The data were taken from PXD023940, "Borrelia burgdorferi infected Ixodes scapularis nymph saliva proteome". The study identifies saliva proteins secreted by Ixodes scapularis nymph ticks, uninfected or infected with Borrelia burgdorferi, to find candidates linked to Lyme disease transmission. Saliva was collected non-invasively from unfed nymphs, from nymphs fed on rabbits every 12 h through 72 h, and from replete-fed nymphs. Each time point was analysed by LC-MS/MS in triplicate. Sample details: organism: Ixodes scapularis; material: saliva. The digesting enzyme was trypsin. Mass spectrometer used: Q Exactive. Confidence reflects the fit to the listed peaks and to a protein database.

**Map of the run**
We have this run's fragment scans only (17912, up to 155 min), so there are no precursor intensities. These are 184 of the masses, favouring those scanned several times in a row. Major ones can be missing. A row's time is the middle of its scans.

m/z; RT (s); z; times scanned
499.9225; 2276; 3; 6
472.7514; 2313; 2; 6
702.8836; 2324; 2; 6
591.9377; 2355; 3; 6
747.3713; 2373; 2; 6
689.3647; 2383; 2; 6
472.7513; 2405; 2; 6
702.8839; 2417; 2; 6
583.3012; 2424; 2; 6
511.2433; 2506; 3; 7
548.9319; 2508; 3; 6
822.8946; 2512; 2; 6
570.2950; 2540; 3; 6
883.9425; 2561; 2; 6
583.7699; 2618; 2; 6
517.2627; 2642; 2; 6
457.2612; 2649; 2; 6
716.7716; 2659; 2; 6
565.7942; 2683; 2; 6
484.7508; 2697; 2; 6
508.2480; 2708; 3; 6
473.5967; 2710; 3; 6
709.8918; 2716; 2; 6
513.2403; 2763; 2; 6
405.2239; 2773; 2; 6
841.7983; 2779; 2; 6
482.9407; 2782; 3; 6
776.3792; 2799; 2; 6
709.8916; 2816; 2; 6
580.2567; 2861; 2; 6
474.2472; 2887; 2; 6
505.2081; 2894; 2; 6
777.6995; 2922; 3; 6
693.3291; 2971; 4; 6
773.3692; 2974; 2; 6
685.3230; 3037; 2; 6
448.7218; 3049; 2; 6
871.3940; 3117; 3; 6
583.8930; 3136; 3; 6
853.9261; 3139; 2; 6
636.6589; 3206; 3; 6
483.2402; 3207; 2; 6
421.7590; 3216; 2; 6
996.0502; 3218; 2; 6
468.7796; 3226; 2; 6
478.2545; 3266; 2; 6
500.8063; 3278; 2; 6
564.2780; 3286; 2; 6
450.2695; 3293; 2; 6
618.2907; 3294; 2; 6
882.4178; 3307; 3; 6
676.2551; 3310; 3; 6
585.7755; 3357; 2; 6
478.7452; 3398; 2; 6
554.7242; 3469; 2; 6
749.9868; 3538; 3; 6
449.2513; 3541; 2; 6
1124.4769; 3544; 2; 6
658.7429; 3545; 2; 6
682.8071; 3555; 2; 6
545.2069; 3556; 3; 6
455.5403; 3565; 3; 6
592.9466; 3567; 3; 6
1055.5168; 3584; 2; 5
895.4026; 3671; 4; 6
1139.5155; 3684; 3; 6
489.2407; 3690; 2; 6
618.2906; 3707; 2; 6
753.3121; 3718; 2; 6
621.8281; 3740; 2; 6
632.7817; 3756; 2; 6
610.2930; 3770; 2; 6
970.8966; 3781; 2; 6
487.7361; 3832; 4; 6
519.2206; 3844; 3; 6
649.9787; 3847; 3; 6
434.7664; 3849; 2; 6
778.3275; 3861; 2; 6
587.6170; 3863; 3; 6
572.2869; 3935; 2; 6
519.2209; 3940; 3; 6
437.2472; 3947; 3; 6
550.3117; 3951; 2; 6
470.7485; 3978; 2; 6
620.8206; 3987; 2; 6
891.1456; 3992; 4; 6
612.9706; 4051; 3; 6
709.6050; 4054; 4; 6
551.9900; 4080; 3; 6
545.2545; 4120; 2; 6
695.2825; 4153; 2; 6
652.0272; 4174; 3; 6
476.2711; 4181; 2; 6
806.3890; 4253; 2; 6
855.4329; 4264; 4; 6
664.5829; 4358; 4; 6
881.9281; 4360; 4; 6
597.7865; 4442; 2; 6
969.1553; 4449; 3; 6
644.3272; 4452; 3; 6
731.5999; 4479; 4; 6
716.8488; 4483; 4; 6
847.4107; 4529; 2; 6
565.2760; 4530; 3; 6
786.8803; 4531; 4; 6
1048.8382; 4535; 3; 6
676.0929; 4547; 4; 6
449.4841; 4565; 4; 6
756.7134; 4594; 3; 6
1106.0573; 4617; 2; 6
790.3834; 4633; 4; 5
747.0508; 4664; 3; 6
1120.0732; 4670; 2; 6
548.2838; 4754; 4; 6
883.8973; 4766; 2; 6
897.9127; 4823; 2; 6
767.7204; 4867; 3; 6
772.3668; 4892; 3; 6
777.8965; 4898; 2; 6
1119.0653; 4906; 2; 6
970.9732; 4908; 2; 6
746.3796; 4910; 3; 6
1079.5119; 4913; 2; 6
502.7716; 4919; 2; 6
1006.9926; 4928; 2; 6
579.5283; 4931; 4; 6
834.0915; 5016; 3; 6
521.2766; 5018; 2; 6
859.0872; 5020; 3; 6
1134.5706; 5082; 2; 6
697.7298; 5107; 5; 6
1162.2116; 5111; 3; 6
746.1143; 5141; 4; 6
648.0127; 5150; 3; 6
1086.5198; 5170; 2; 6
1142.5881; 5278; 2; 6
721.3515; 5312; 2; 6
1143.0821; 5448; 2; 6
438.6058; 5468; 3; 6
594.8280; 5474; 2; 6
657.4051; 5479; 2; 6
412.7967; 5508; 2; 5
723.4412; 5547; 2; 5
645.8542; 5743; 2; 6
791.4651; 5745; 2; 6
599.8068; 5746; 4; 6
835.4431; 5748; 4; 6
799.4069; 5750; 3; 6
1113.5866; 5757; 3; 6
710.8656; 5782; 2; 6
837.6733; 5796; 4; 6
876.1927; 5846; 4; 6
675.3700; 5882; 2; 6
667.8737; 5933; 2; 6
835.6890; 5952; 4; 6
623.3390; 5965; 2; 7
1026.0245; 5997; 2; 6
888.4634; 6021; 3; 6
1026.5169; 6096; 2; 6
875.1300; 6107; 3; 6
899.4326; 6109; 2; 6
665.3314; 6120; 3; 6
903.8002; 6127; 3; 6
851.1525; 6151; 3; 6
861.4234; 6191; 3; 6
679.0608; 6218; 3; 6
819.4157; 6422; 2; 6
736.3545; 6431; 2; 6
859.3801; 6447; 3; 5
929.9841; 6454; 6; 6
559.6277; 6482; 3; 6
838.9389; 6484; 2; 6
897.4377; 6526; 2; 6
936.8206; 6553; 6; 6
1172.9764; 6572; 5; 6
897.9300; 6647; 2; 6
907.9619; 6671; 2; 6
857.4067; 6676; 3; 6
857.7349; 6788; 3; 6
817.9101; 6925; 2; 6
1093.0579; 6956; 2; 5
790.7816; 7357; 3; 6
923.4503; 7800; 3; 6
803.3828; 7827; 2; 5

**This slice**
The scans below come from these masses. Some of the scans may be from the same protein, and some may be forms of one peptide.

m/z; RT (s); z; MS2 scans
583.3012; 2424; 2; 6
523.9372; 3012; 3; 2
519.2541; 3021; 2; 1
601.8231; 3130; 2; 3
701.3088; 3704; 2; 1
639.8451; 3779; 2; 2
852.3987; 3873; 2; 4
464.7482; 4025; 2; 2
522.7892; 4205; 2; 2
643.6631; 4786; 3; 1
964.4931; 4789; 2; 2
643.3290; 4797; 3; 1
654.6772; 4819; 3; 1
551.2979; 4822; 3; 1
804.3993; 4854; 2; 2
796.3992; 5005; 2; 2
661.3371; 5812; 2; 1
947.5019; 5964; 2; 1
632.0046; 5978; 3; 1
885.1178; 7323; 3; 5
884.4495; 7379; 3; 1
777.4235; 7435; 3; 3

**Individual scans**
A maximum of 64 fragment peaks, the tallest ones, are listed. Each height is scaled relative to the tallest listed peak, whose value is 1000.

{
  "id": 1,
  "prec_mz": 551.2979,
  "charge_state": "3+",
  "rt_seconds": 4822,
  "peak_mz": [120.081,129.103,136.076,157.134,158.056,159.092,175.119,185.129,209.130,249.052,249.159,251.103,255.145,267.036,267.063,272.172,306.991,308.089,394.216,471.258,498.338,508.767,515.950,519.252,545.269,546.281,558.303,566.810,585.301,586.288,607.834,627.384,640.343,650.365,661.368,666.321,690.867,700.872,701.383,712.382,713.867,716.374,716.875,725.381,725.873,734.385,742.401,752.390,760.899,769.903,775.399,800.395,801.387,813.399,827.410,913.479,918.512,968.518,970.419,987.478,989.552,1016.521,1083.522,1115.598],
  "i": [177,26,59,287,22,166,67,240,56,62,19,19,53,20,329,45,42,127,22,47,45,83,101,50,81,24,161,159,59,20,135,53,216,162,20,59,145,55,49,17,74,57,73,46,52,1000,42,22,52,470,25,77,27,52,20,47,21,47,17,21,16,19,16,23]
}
Peptide: LASTFFSRDELLPR, high, 99%
Fragment assignments: [(120.081, "imm. F"), (157.134, "a2"), (175.119, "y1"), (185.129, "b2"), (255.145, "y2-NH3"), (272.172, "y2"), (498.338, "y4"), (566.810, "y9^2"), (627.384, "y5"), (640.343, "y10^2"), (690.867, "b12^2"), (725.381, "y6-NH3"), (725.873, "y12-NH3^2"), (734.385, "y12^2"), (760.899, "y13-H2O^2"), (769.903, "y13^2"), (968.518, "y8-NH3")]

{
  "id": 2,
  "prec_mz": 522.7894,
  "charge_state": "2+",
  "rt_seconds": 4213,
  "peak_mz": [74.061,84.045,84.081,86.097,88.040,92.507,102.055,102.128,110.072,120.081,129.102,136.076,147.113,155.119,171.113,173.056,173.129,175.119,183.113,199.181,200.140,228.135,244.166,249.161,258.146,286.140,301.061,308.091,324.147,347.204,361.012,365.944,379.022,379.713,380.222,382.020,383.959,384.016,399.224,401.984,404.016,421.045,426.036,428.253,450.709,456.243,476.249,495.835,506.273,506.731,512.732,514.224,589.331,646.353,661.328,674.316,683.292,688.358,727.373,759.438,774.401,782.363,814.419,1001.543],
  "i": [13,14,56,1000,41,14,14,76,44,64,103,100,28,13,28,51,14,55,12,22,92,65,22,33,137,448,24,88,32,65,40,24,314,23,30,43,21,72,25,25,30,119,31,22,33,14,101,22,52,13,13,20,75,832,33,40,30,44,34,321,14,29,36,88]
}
Peptide: DGLIGLEATR, high, 99%
Fragment assignments: [(74.061, "imm. T"), (84.045, "imm. E-H2O"), (86.097, "imm. L/I"), (88.040, "a1"), (102.055, "imm. E"), (171.113, "int(GL)"), (173.056, "b2"), (175.119, "y1"), (258.146, "a3"), (286.140, "b3"), (347.204, "y3"), (380.222, "y7^2"), (399.224, "b4"), (428.253, "y8-NH3^2"), (456.243, "b5"), (476.249, "y4"), (589.331, "y5"), (646.353, "y6"), (759.438, "y7")]

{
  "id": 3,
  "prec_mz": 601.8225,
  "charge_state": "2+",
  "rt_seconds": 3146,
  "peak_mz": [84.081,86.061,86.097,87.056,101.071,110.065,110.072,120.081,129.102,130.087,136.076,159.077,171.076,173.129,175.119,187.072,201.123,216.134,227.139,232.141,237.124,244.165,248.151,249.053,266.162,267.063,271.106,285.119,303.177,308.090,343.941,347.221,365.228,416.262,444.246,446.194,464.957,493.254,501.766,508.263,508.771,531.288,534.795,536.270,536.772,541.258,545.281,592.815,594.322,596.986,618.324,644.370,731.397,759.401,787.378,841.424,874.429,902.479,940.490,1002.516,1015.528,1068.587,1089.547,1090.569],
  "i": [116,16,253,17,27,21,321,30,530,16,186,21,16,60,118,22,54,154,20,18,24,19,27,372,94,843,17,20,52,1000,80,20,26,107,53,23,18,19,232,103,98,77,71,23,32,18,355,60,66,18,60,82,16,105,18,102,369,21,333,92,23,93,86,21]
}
Peptide: ISKDDLDIAGR, high, 99%
Fragment assignments: [(84.081, "imm. K-NH3"), (86.097, "imm. L/I"), (173.129, "a2"), (175.119, "y1"), (201.123, "b2"), (232.141, "y2"), (303.177, "y3"), (416.262, "y4"), (444.246, "b4"), (493.254, "y9-NH3^2"), (501.766, "y9^2"), (531.288, "y5"), (536.270, "y10-H2O^2"), (536.772, "y10-NH3^2"), (541.258, "b5-H2O"), (545.281, "y10^2"), (592.815, "prec-H2O^2"), (644.370, "y6"), (759.401, "y7"), (787.378, "b7"), (874.429, "y8"), (1002.516, "y9"), (1089.547, "y10")]

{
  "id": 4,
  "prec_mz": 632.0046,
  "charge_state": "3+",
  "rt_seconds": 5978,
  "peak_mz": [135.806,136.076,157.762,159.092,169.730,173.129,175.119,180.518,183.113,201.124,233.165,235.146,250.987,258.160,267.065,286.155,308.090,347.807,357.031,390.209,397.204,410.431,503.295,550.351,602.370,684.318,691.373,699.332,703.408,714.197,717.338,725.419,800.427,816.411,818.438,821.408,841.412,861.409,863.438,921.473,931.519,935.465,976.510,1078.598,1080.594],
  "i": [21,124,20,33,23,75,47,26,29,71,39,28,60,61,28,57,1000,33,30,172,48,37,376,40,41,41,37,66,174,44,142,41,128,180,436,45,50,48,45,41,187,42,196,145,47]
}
Peptide: VTVTDSNVFIDTVLSQR, high, 99%
Fragment assignments: [(173.129, "a2"), (175.119, "y1"), (183.113, "b2-H2O"), (201.124, "b2"), (286.155, "y2-NH3"), (390.209, "y3"), (503.295, "y4"), (602.370, "y5"), (699.332, "b7-H2O"), (703.408, "y6"), (717.338, "b7"), (800.427, "y7-H2O"), (816.411, "b8"), (818.438, "y7"), (931.519, "y8"), (1078.598, "y9")]

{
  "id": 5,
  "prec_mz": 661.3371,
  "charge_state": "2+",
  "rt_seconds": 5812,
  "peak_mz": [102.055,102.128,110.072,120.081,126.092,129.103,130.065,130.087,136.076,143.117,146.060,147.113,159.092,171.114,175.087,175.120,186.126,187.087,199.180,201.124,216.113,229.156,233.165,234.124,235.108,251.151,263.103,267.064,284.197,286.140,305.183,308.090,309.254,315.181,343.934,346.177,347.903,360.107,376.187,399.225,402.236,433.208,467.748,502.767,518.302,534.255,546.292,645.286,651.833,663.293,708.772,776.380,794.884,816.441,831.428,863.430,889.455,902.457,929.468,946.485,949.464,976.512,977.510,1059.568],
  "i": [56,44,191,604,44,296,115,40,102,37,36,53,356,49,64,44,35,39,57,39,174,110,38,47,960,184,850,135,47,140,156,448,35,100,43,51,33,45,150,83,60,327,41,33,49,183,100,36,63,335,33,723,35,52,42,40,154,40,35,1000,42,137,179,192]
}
Peptide: DFLGLLENDGTK, high, 99%
Fragment assignments: [(102.055, "imm. E"), (120.081, "imm. F"), (129.103, "y1-H2O"), (130.087, "y1-NH3"), (143.117, "int(LG-CO)"), (147.113, "y1"), (171.114, "int(LG)"), (235.108, "a2"), (263.103, "b2"), (284.197, "int(LGL)"), (305.183, "y3"), (376.187, "b3"), (433.208, "b4"), (518.302, "a5"), (534.255, "y5"), (546.292, "b5"), (645.286, "y6-H2O"), (663.293, "y6"), (776.380, "y7"), (889.455, "y8"), (902.457, "b8"), (946.485, "y9"), (1059.568, "y10")]

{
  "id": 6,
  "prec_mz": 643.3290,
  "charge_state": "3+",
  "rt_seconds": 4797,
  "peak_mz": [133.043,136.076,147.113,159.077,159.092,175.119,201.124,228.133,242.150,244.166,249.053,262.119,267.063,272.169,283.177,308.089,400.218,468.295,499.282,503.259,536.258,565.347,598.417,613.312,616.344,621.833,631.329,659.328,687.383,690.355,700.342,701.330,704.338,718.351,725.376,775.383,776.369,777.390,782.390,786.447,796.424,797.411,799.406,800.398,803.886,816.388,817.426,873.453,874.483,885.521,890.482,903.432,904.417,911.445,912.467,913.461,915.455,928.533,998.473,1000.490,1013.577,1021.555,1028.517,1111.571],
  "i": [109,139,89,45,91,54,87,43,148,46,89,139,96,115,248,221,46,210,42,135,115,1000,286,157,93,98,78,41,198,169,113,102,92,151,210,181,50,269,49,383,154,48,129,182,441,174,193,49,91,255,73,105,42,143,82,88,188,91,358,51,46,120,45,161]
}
Peptide: FNIQNTVISDAC(cam)PPVPR, high, 99%
Fragment assignments: [(133.043, "imm. C(cam)"), (175.119, "y1"), (201.124, "int(TV)"), (228.133, "int(NI)"), (242.150, "int(IQ)"), (262.119, "b2"), (272.169, "y2"), (283.177, "y5^2"), (468.295, "y4"), (503.259, "b4"), (565.347, "y5"), (690.355, "a6"), (700.342, "b6-H2O"), (701.330, "b6-NH3"), (718.351, "b6"), (725.376, "y6"), (777.390, "y14^2"), (796.424, "y7"), (799.406, "b7-H2O"), (800.398, "b7-NH3"), (817.426, "b7"), (911.445, "y8"), (998.473, "y9"), (1111.571, "y10")]

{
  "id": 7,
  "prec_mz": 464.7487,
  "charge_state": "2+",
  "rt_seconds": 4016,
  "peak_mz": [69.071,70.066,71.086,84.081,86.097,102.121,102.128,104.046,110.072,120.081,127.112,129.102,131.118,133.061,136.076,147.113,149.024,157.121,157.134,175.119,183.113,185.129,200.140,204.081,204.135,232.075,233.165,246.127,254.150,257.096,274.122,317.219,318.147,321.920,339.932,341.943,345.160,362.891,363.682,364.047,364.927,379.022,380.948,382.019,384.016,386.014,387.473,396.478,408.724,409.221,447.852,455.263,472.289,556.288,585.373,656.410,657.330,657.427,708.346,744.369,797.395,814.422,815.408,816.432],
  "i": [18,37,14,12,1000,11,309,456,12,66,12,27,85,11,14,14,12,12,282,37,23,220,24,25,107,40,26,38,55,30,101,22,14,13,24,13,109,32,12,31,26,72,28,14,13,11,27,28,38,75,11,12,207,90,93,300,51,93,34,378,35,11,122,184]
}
Peptide: LASTFFSR, high, 99%
Fragment assignments: [(86.097, "imm. L/I"), (120.081, "imm. F"), (157.134, "a2"), (175.119, "y1"), (185.129, "b2"), (254.150, "b3-H2O"), (363.682, "y6-H2O^2"), (409.221, "y3"), (556.288, "y4"), (657.330, "y5"), (744.369, "y6"), (797.395, "y7-H2O"), (815.408, "y7")]
Apparently also in the isolation window: IC(cam)ALPSLR (2+, m/z 465.27): b2 274.122, b3 345.160, y4 472.289, y5 585.373, y6 656.410

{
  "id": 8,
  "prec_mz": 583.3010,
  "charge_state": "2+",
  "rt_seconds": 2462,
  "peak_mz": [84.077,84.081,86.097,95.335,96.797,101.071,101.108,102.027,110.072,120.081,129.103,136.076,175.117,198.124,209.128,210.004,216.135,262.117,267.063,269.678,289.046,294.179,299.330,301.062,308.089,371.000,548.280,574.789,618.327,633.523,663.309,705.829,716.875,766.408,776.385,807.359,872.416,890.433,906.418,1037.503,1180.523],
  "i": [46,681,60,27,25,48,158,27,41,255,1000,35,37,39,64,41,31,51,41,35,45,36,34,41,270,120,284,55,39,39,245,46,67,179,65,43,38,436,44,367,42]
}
Peptide: KFNLDSTQGR, high, 99%
Fragment assignments: [(84.081, "imm. K-NH3"), (86.097, "imm. L/I"), (101.071, "imm. Q"), (101.108, "a1"), (120.081, "imm. F"), (175.117, "y1"), (548.280, "y5"), (574.789, "prec-NH3^2"), (618.327, "b5"), (663.309, "y6"), (776.385, "y7"), (872.416, "y8-H2O"), (890.433, "y8"), (1037.503, "y9")]

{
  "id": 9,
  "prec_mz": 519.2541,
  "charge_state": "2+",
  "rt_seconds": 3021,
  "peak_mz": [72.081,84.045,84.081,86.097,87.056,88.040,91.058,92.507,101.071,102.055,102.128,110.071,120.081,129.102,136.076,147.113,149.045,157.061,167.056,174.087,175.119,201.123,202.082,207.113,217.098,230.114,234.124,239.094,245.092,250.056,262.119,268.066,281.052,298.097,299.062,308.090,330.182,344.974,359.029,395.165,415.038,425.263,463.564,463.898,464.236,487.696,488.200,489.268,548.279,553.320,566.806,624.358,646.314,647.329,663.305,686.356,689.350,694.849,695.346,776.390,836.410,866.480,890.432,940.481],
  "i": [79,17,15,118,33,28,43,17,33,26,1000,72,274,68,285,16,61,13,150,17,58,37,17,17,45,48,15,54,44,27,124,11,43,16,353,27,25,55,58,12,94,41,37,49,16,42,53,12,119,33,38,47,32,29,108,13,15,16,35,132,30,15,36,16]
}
Relative to scan 8, the neutral mass is about 128.09 Da lighter. Shared peaks include scan 8's y1, y5, y6, y7 and y8.
Peptide: FNLDSTQGR, high, 99%
Fragment assignments: [(84.045, "imm. Q-NH3"), (86.097, "imm. L/I"), (87.056, "imm. N"), (88.040, "imm. D"), (101.071, "imm. Q"), (120.081, "imm. F"), (175.119, "y1"), (234.124, "a2"), (245.092, "b2-NH3"), (262.119, "b2"), (548.279, "y5"), (663.305, "y6"), (776.390, "y7"), (890.432, "y8")]
Apparently also in the isolation window: YPC(cam)HQELAQHLR (3+, m/z 517.92): y3 425.263, y4 553.320, y5 624.358, y7 866.480

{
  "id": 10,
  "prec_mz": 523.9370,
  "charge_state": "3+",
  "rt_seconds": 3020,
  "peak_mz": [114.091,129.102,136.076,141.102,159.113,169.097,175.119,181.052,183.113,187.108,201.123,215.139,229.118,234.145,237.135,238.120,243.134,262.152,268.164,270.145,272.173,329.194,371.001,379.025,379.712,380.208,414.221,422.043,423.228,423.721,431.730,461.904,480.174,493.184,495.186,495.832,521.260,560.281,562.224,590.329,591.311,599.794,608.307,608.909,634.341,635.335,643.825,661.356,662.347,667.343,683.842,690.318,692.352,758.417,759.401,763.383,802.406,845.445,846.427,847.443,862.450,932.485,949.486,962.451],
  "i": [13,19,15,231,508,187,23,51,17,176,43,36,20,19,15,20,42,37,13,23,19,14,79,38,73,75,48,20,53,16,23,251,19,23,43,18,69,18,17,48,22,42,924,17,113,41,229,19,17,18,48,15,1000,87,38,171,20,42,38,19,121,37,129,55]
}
Peptide: SVPAPRPQC(cam)TFGPR, high, 99%
Fragment assignments: [(159.113, "a2"), (169.097, "b2-H2O"), (175.119, "y1"), (187.108, "b2"), (268.164, "int(VPA)"), (272.173, "y2"), (329.194, "y3"), (461.904, "y12^3"), (560.281, "y5-NH3"), (599.794, "y10-NH3^2"), (608.307, "y10^2"), (643.825, "y11^2"), (683.842, "y12-NH3^2"), (692.352, "y12^2"), (962.451, "y8")]
Apparently also in the isolation window: LSSPATLNSR (2+, m/z 523.29): b2 201.123, y2 262.152, y5 590.329, y7 758.417, y8 845.445, y9 932.485

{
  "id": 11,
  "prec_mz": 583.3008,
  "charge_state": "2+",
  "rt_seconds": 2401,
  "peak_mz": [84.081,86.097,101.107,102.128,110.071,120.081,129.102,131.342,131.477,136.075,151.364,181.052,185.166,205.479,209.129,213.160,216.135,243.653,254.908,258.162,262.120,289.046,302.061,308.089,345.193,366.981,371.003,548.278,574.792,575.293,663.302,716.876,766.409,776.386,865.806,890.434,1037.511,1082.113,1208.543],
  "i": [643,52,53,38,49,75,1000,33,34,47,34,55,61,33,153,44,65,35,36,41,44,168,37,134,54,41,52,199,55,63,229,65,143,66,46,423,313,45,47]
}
The same precursor as scan 8. The peaks in common include scan 8's y5, y6, y7, y8 and y9.
Peptide: KFNLDSTQGR, high, 99%
Fragment assignments: [(84.081, "imm. K-NH3"), (86.097, "imm. L/I"), (101.107, "a1"), (120.081, "imm. F"), (258.162, "b2-H2O"), (548.278, "y5"), (574.792, "prec-NH3^2"), (575.293, "prec-NH3^2 isotope"), (663.302, "y6"), (776.386, "y7"), (890.434, "y8"), (1037.511, "y9")]

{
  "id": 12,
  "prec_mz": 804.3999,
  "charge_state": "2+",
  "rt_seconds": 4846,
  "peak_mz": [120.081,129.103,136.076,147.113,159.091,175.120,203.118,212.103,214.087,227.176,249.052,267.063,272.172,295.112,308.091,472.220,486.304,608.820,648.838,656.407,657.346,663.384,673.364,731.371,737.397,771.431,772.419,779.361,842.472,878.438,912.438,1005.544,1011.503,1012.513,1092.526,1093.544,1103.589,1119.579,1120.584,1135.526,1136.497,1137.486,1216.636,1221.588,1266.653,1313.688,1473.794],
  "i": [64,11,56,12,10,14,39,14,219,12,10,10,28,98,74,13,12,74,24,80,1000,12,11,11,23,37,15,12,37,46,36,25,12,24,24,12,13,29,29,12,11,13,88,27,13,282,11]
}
Peptide: FM(ox)PPNYADGLTLPR, high, 99%
Fragment assignments: [(120.081, "imm. F"), (136.076, "imm. Y"), (175.120, "y1"), (212.103, "int(PN)"), (272.172, "y2"), (295.112, "b2"), (472.220, "int(PPNY)"), (486.304, "y4"), (608.820, "y11^2"), (648.838, "y12-NH3^2"), (656.407, "y6"), (657.346, "y12^2"), (771.431, "y7"), (842.472, "y8"), (1005.544, "y9"), (1119.579, "y10"), (1120.584, "y10 isotope"), (1216.636, "y11"), (1313.688, "y12")]

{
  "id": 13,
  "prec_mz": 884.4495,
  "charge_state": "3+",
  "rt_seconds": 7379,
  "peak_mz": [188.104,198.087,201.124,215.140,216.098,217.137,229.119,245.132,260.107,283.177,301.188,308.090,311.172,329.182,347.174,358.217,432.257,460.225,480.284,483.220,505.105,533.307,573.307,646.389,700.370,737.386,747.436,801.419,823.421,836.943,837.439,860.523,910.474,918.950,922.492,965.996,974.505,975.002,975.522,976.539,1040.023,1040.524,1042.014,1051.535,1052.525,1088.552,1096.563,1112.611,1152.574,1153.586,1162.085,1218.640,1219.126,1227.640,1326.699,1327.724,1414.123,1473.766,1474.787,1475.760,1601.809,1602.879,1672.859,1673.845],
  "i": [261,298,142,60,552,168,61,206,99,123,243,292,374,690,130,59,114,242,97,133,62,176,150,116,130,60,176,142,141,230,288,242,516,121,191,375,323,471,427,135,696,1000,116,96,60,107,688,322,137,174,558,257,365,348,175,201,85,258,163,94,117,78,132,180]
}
Peptide: NTLMLMQFAQFVDHDLTLTGVTR, high, 99%
Fragment assignments: [(188.104, "a2"), (198.087, "b2-H2O"), (201.124, "int(VT)"), (215.140, "int(TL)"), (216.098, "b2"), (217.137, "int(LM-CO)"), (229.119, "int(DL)"), (245.132, "int(LM)"), (260.107, "int(MQ)"), (301.188, "a3"), (311.172, "b3-H2O"), (329.182, "b3"), (347.174, "int(QFA)"), (358.217, "int(LML)"), (432.257, "y4"), (460.225, "b4"), (533.307, "y5"), (573.307, "b5"), (646.389, "y6"), (737.386, "y13^2"), (747.436, "y7"), (801.419, "y14^2"), (836.943, "y15^2"), (837.439, "y15^2 isotope"), (860.523, "y8"), (910.474, "y16^2"), (965.996, "y17-NH3^2"), (974.505, "y17^2"), (975.002, "y17^2 isotope"), (1040.023, "y18^2"), (1040.524, "y18^2 isotope"), (1096.563, "y19^2"), (1112.611, "y10"), (1153.586, "y20-NH3^2"), (1162.085, "y20^2"), (1218.640, "y21^2"), (1227.640, "y11"), (1326.699, "y12"), (1473.766, "y13"), (1601.809, "y14"), (1672.859, "y15")]

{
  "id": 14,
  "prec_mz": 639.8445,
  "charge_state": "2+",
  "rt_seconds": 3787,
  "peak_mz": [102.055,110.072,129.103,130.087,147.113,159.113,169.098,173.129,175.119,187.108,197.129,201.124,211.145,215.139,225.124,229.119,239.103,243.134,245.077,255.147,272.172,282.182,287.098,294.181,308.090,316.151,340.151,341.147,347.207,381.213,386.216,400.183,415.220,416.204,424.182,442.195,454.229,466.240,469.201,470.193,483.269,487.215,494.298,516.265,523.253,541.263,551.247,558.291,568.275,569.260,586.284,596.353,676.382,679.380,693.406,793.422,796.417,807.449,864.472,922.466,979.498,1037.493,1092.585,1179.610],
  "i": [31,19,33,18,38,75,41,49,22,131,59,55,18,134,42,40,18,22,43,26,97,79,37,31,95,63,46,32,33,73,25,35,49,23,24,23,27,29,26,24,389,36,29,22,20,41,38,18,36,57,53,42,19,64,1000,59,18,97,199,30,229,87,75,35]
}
Peptide: VSLDGNPLPNPR, high, 99%
Fragment assignments: [(159.113, "a2"), (169.098, "b2-H2O"), (173.129, "int(SL-CO)"), (175.119, "y1"), (187.108, "b2"), (201.124, "int(SL)"), (211.145, "int(PL)"), (229.119, "int(LD)"), (255.147, "y2-NH3"), (272.172, "y2"), (282.182, "b3-H2O"), (287.098, "int(DGN)"), (316.151, "int(SLD)"), (347.207, "y6^2"), (386.216, "y3"), (400.183, "int(LDGN)"), (415.220, "b4"), (454.229, "b5-H2O"), (466.240, "y4-NH3"), (483.269, "y4"), (558.291, "a6"), (568.275, "b6-H2O"), (569.260, "b6-NH3"), (586.284, "b6"), (596.353, "y5"), (676.382, "y6-NH3"), (693.406, "y6"), (796.417, "b8"), (807.449, "y7"), (864.472, "y8"), (979.498, "y9"), (1092.585, "y10"), (1179.610, "y11")]

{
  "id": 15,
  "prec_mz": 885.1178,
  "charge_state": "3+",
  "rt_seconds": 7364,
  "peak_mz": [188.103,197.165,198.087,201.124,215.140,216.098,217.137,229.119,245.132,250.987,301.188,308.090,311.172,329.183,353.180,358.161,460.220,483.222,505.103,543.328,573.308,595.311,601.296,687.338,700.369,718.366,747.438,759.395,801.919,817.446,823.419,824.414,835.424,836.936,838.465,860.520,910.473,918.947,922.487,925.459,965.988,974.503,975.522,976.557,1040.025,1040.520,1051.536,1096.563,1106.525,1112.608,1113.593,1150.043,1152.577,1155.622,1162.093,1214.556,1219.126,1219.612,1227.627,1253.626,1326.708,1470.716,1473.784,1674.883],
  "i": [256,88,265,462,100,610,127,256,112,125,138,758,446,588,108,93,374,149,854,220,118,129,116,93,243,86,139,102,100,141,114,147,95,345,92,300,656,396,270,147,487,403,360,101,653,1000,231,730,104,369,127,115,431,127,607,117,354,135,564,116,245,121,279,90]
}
Peptide: NTLMLMQFAQFVDHDLTLTGVTR selected as M+2, high, 99%
Fragment assignments: [(188.103, "a2"), (198.087, "b2-H2O"), (201.124, "int(VT)"), (215.140, "int(TL)"), (216.098, "b2"), (217.137, "int(LM-CO)"), (229.119, "int(DL)"), (245.132, "int(LM)"), (301.188, "a3"), (311.172, "b3-H2O"), (329.183, "b3"), (460.220, "b4"), (573.308, "b5"), (747.438, "y7"), (836.936, "y15^2"), (860.520, "y8"), (910.473, "y16^2"), (965.988, "y17-NH3^2"), (974.503, "y17^2"), (1040.025, "y18^2"), (1040.520, "y18^2 isotope"), (1096.563, "y19^2"), (1112.608, "y10"), (1162.093, "y20^2"), (1227.627, "y11"), (1326.708, "y12"), (1473.784, "y13")]

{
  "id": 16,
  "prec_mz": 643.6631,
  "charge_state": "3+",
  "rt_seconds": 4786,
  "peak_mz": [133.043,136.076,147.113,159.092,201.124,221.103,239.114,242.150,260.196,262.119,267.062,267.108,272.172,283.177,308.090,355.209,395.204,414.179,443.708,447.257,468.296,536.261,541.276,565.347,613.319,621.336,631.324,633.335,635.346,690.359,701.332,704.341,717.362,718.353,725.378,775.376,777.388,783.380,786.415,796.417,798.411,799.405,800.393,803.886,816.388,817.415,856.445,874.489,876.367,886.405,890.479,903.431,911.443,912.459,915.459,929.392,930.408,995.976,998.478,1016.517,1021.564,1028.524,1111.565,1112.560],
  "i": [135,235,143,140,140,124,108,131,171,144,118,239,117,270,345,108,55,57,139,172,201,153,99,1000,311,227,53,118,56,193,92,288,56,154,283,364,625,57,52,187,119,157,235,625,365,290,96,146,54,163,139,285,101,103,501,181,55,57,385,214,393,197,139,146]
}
Peptide: FNIQNTVISDAC(cam)PPVPR selected as M+1, high, 99%
Fragment assignments: [(133.043, "imm. C(cam)"), (262.119, "b2"), (272.172, "y2"), (283.177, "y5^2"), (468.296, "y4"), (565.347, "y5"), (690.359, "a6"), (701.332, "b6-NH3"), (718.353, "b6"), (725.378, "y6"), (777.388, "y14^2"), (796.417, "y7"), (799.405, "b7-H2O"), (800.393, "b7-NH3"), (817.415, "b7"), (911.443, "y8"), (998.478, "y9"), (1111.565, "y10"), (1112.560, "y10 isotope")]

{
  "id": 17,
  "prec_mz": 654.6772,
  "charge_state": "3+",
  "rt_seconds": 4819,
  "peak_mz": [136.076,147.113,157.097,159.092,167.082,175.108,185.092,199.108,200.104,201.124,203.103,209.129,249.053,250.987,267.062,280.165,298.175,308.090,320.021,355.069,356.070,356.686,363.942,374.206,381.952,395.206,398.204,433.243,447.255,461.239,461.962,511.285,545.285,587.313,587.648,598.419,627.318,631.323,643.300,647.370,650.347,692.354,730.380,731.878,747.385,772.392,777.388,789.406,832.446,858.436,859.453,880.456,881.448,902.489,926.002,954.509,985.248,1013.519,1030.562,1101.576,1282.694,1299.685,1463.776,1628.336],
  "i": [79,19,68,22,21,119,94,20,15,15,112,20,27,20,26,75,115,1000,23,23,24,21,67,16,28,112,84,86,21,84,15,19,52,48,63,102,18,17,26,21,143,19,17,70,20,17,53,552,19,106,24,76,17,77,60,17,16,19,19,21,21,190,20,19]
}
Peptide: TTPSLYPTAQIPFHNFK, high, 99%
Fragment assignments: [(136.076, "imm. Y"), (147.113, "y1"), (175.108, "a2"), (185.092, "b2-H2O"), (199.108, "int(TP)"), (200.104, "int(AQ)"), (201.124, "int(SL)"), (203.103, "b2"), (280.165, "int(PSL-H2O)"), (298.175, "int(PSL)"), (374.206, "int(LYP)"), (395.206, "y6^2"), (398.204, "int(PTAQ)"), (461.239, "int(PSLY)"), (511.285, "int(PTAQI)"), (545.285, "y4"), (587.313, "y15^3"), (587.648, "y15^3 isotope"), (643.300, "int(PFHNF)"), (650.347, "y11^2"), (692.354, "y5"), (731.878, "y12^2"), (789.406, "y6"), (880.456, "y15^2"), (902.489, "y7"), (1013.519, "y8-NH3"), (1101.576, "y9"), (1299.685, "y11")]

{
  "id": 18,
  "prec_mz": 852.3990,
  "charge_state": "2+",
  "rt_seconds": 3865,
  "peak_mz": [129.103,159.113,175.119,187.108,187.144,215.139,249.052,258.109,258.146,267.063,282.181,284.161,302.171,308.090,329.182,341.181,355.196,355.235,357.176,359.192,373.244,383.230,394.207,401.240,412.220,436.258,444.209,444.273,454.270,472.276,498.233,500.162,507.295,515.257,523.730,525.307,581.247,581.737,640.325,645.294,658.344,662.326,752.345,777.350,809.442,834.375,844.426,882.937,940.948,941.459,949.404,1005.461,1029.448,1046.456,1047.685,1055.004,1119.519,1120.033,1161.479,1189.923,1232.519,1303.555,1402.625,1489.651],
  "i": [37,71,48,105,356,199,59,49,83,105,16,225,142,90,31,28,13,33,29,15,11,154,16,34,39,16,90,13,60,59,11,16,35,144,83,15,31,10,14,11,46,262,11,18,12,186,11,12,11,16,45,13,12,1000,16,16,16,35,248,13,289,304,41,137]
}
Peptide: TISVAADPDGDFPNER, high, 99%
Fragment assignments: [(159.113, "int(SV-CO)"), (175.119, "y1"), (187.108, "int(SV)"), (187.144, "a2"), (215.139, "b2"), (258.109, "int(AAD)"), (258.146, "int(SVA)"), (284.161, "b3-H2O"), (302.171, "b3"), (329.182, "int(SVAA)"), (357.176, "int(VAAD)"), (373.244, "a4"), (383.230, "b4-H2O"), (401.240, "b4"), (454.270, "b5-H2O"), (472.276, "b5"), (498.233, "y4-NH3"), (515.257, "y4"), (523.730, "y9^2"), (525.307, "b6-H2O"), (581.247, "y10^2"), (640.325, "b7-H2O"), (645.294, "y5-NH3"), (658.344, "b7"), (662.326, "y5"), (777.350, "y6"), (834.375, "y7"), (949.404, "y8"), (1046.456, "y9"), (1161.479, "y10"), (1232.519, "y11"), (1303.555, "y12"), (1402.625, "y13"), (1489.651, "y14")]

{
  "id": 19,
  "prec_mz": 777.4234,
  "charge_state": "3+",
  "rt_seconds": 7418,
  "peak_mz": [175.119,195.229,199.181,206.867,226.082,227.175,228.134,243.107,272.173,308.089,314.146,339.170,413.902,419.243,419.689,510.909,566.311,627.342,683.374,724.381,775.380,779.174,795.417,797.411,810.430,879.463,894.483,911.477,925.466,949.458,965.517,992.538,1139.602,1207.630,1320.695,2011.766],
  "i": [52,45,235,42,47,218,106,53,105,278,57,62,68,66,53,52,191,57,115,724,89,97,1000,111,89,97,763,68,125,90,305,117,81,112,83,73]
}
Peptide: ILYGSYLTVLNQAVAGTFFPR, high, 99%
Fragment assignments: [(175.119, "y1"), (199.181, "a2"), (227.175, "b2"), (228.134, "int(LN)"), (243.107, "int(NQ)"), (272.173, "y2"), (314.146, "int(NQA)"), (419.243, "y3"), (566.311, "y4"), (724.381, "y6"), (795.417, "y7"), (810.430, "b7"), (894.483, "y8"), (911.477, "b8"), (965.517, "y9"), (992.538, "b9-H2O"), (1207.630, "y11"), (1320.695, "y12")]

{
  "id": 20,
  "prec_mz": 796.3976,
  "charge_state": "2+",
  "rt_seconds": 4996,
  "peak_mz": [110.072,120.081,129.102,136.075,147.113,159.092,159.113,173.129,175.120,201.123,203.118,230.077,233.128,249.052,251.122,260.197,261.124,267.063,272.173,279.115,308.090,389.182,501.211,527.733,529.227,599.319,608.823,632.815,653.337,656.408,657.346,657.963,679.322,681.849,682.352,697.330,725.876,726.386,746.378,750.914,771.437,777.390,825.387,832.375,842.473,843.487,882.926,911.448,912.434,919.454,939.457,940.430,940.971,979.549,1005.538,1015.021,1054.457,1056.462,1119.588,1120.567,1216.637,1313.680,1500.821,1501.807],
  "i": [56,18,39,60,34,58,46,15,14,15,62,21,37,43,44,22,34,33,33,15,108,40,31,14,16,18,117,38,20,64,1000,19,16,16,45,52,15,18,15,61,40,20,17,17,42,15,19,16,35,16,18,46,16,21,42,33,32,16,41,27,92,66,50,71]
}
Relative to scan 12, the neutral mass is about 16.00 Da lighter. Shared peaks include scan 12's y7, y8, y9, y10, y11, y11^2, y12 and y12^2. Moved by the same mass: that scan's b2 to 279.115.
Peptide: FMPPNYADGLTLPR, high, 99%
Fragment assignments: [(120.081, "imm. F"), (136.075, "imm. Y"), (175.120, "y1"), (251.122, "a2"), (272.173, "y2"), (279.115, "b2"), (608.823, "y11^2"), (656.408, "y6"), (657.346, "y12^2"), (771.437, "y7"), (842.473, "y8"), (1005.538, "y9"), (1119.588, "y10"), (1216.637, "y11"), (1313.680, "y12")]

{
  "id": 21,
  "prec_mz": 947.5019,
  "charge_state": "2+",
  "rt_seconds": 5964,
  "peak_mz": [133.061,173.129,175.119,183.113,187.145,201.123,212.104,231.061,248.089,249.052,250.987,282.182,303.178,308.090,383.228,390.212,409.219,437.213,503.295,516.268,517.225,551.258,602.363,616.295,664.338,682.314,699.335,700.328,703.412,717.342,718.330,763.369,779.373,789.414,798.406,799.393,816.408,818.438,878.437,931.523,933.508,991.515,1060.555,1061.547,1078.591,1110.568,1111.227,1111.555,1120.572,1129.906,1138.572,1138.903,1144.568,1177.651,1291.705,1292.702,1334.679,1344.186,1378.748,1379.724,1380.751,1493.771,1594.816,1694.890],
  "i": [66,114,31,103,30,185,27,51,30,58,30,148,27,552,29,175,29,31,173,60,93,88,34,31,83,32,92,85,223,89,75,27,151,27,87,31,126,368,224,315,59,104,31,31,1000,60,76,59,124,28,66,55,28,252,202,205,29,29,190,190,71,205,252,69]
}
The same neutral mass as scan 4, in a different charge state and at about the same time. The peaks in common include scan 4's y1, y3, y4, y5, y6, y7, y8 and y9.
Peptide: VTVTDSNVFIDTVLSQR, high, 99%
Fragment assignments: [(173.129, "a2"), (175.119, "y1"), (183.113, "b2-H2O"), (201.123, "b2"), (282.182, "b3-H2O"), (303.178, "y2"), (383.228, "b4-H2O"), (390.212, "y3"), (503.295, "y4"), (516.268, "b5"), (602.363, "y5"), (699.335, "b7-H2O"), (703.412, "y6"), (717.342, "b7"), (798.406, "b8-H2O"), (799.393, "b8-NH3"), (816.408, "b8"), (818.438, "y7"), (931.523, "y8"), (1078.591, "y9"), (1177.651, "y10"), (1291.705, "y11"), (1292.702, "y11 isotope"), (1378.748, "y12"), (1493.771, "y13"), (1594.816, "y14")]

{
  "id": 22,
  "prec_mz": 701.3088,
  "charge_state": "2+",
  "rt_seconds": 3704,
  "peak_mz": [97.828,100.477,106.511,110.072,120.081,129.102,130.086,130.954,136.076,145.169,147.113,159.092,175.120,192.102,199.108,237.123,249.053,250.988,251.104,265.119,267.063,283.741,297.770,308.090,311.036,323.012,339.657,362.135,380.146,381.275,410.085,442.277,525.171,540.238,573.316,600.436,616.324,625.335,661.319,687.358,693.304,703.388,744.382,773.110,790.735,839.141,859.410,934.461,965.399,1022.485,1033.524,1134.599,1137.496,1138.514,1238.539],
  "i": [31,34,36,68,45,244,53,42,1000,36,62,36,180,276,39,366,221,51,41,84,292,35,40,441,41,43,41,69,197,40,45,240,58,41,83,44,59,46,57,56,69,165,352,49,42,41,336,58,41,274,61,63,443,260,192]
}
Peptide: YTDYDGNMGPLR, high, 99%
Fragment assignments: [(136.076, "imm. Y"), (175.120, "y1"), (237.123, "a2"), (265.119, "b2"), (362.135, "b3-H2O"), (380.146, "b3"), (442.277, "y4"), (573.316, "y5"), (687.358, "y6"), (744.382, "y7"), (859.410, "y8"), (1022.485, "y9"), (1137.496, "y10"), (1238.539, "y11")]

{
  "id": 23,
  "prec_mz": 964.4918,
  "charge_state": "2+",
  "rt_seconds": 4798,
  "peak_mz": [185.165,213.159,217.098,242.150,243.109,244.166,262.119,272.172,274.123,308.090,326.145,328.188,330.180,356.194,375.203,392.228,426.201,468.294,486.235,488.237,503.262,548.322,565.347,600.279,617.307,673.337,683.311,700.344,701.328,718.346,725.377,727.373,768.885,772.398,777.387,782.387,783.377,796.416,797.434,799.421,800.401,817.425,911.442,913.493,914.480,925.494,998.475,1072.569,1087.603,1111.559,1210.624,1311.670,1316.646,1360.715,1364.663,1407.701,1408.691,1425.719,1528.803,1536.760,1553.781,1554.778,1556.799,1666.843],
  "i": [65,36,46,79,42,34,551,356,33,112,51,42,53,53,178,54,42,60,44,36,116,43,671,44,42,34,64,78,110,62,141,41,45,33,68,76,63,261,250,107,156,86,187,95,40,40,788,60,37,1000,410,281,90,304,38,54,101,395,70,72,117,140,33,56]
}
Same neutral mass as scan 6, at another charge and at about the same time. Recurring here: scan 6's y4, y5, y6, y7, y8, y9, y10 and y14^2.
Peptide: FNIQNTVISDAC(cam)PPVPR, high, 99%
Fragment assignments: [(185.165, "int(VI-CO)"), (213.159, "int(VI)"), (242.150, "int(IQ)"), (243.109, "int(QN)"), (262.119, "b2"), (272.172, "y2"), (356.194, "int(NIQ)"), (375.203, "b3"), (468.294, "y4"), (486.235, "b4-NH3"), (503.262, "b4"), (548.322, "y5-NH3"), (565.347, "y5"), (600.279, "b5-NH3"), (617.307, "b5"), (700.344, "b6-H2O"), (701.328, "b6-NH3"), (718.346, "b6"), (725.377, "y6"), (768.885, "y14-NH3^2"), (777.387, "y14^2"), (796.416, "y7"), (799.421, "b7-H2O"), (800.401, "b7-NH3"), (817.425, "b7"), (911.442, "y8"), (998.475, "y9"), (1111.559, "y10"), (1210.624, "y11"), (1311.670, "y12"), (1407.701, "y13-H2O"), (1408.691, "y13-NH3"), (1425.719, "y13"), (1536.760, "y14-NH3"), (1553.781, "y14"), (1554.778, "y14 isotope"), (1666.843, "y15")]

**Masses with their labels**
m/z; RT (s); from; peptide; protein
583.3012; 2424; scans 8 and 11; KFNLDSTQGR; Peroxinectin, putative (B7PUM7)
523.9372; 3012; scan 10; SVPAPRPQC(cam)TFGPR; Peroxinectin, putative (B7PUM7)
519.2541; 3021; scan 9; FNLDSTQGR; Peroxinectin, putative (B7PUM7)
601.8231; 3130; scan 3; ISKDDLDIAGR; Peroxinectin, putative (B7PUM7)
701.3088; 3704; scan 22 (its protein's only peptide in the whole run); YTDYDGNMGPLR; carbonic anhydrase (A0A4D5RKM1) (rests on one peptide)
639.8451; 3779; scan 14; VSLDGNPLPNPR; Peroxinectin, putative (B7PUM7)
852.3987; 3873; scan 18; TISVAADPDGDFPNER; Peroxinectin, putative (B7PUM7)
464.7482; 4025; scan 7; LASTFFSR; Peroxinectin, putative (B7PUM7)
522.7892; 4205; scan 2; DGLIGLEATR; Peroxinectin, putative (B7PUM7)
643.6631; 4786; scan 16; FNIQNTVISDAC(cam)PPVPR selected as M+1; Peroxinectin, putative (B7PUM7)
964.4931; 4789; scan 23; FNIQNTVISDAC(cam)PPVPR; Peroxinectin, putative (B7PUM7)
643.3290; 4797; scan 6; FNIQNTVISDAC(cam)PPVPR; Peroxinectin, putative (B7PUM7)
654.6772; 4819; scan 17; TTPSLYPTAQIPFHNFK; Putative salivary secreted protein (A0A4D5RHC0)
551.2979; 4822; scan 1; LASTFFSRDELLPR; Peroxinectin, putative (B7PUM7)
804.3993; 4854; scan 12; FM(ox)PPNYADGLTLPR; Peroxinectin, putative (B7PUM7)
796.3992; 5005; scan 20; FMPPNYADGLTLPR; Peroxinectin, putative (B7PUM7)
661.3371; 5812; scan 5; DFLGLLENDGTK; Putative salivary secreted protein (A0A4D5RHC0)
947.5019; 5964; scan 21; VTVTDSNVFIDTVLSQR; Putative salivary secreted protein (A0A4D5RHC0)
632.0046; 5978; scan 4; VTVTDSNVFIDTVLSQR; Putative salivary secreted protein (A0A4D5RHC0)
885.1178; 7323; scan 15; NTLMLMQFAQFVDHDLTLTGVTR selected as M+2; Peroxinectin, putative (B7PUM7)
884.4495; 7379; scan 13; NTLMLMQFAQFVDHDLTLTGVTR; Peroxinectin, putative (B7PUM7)
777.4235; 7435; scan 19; ILYGSYLTVLNQAVAGTFFPR; Putative salivary secreted protein (A0A4D5RHC0)

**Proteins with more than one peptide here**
- Scans 1, 2, 3, 6, 7, 8, 9, 10, 11, 12, 13, 14, 15, 16, 18, 20 and 23: 12 peptides of Peroxinectin, putative (IscW_ISCW007552, B7PUM7). These scans cover residues 131-141, 189-198, 203-212, 218-234, 265-329, 379-392 and 426-439 of its 812 residues.
- Scans 4, 5, 17, 19 and 21: 4 peptides of Putative salivary secreted protein (A0A4D5RHC0). These scans cover residues 64-75, 79-95, 102-118 and 260-280 of its 281 residues.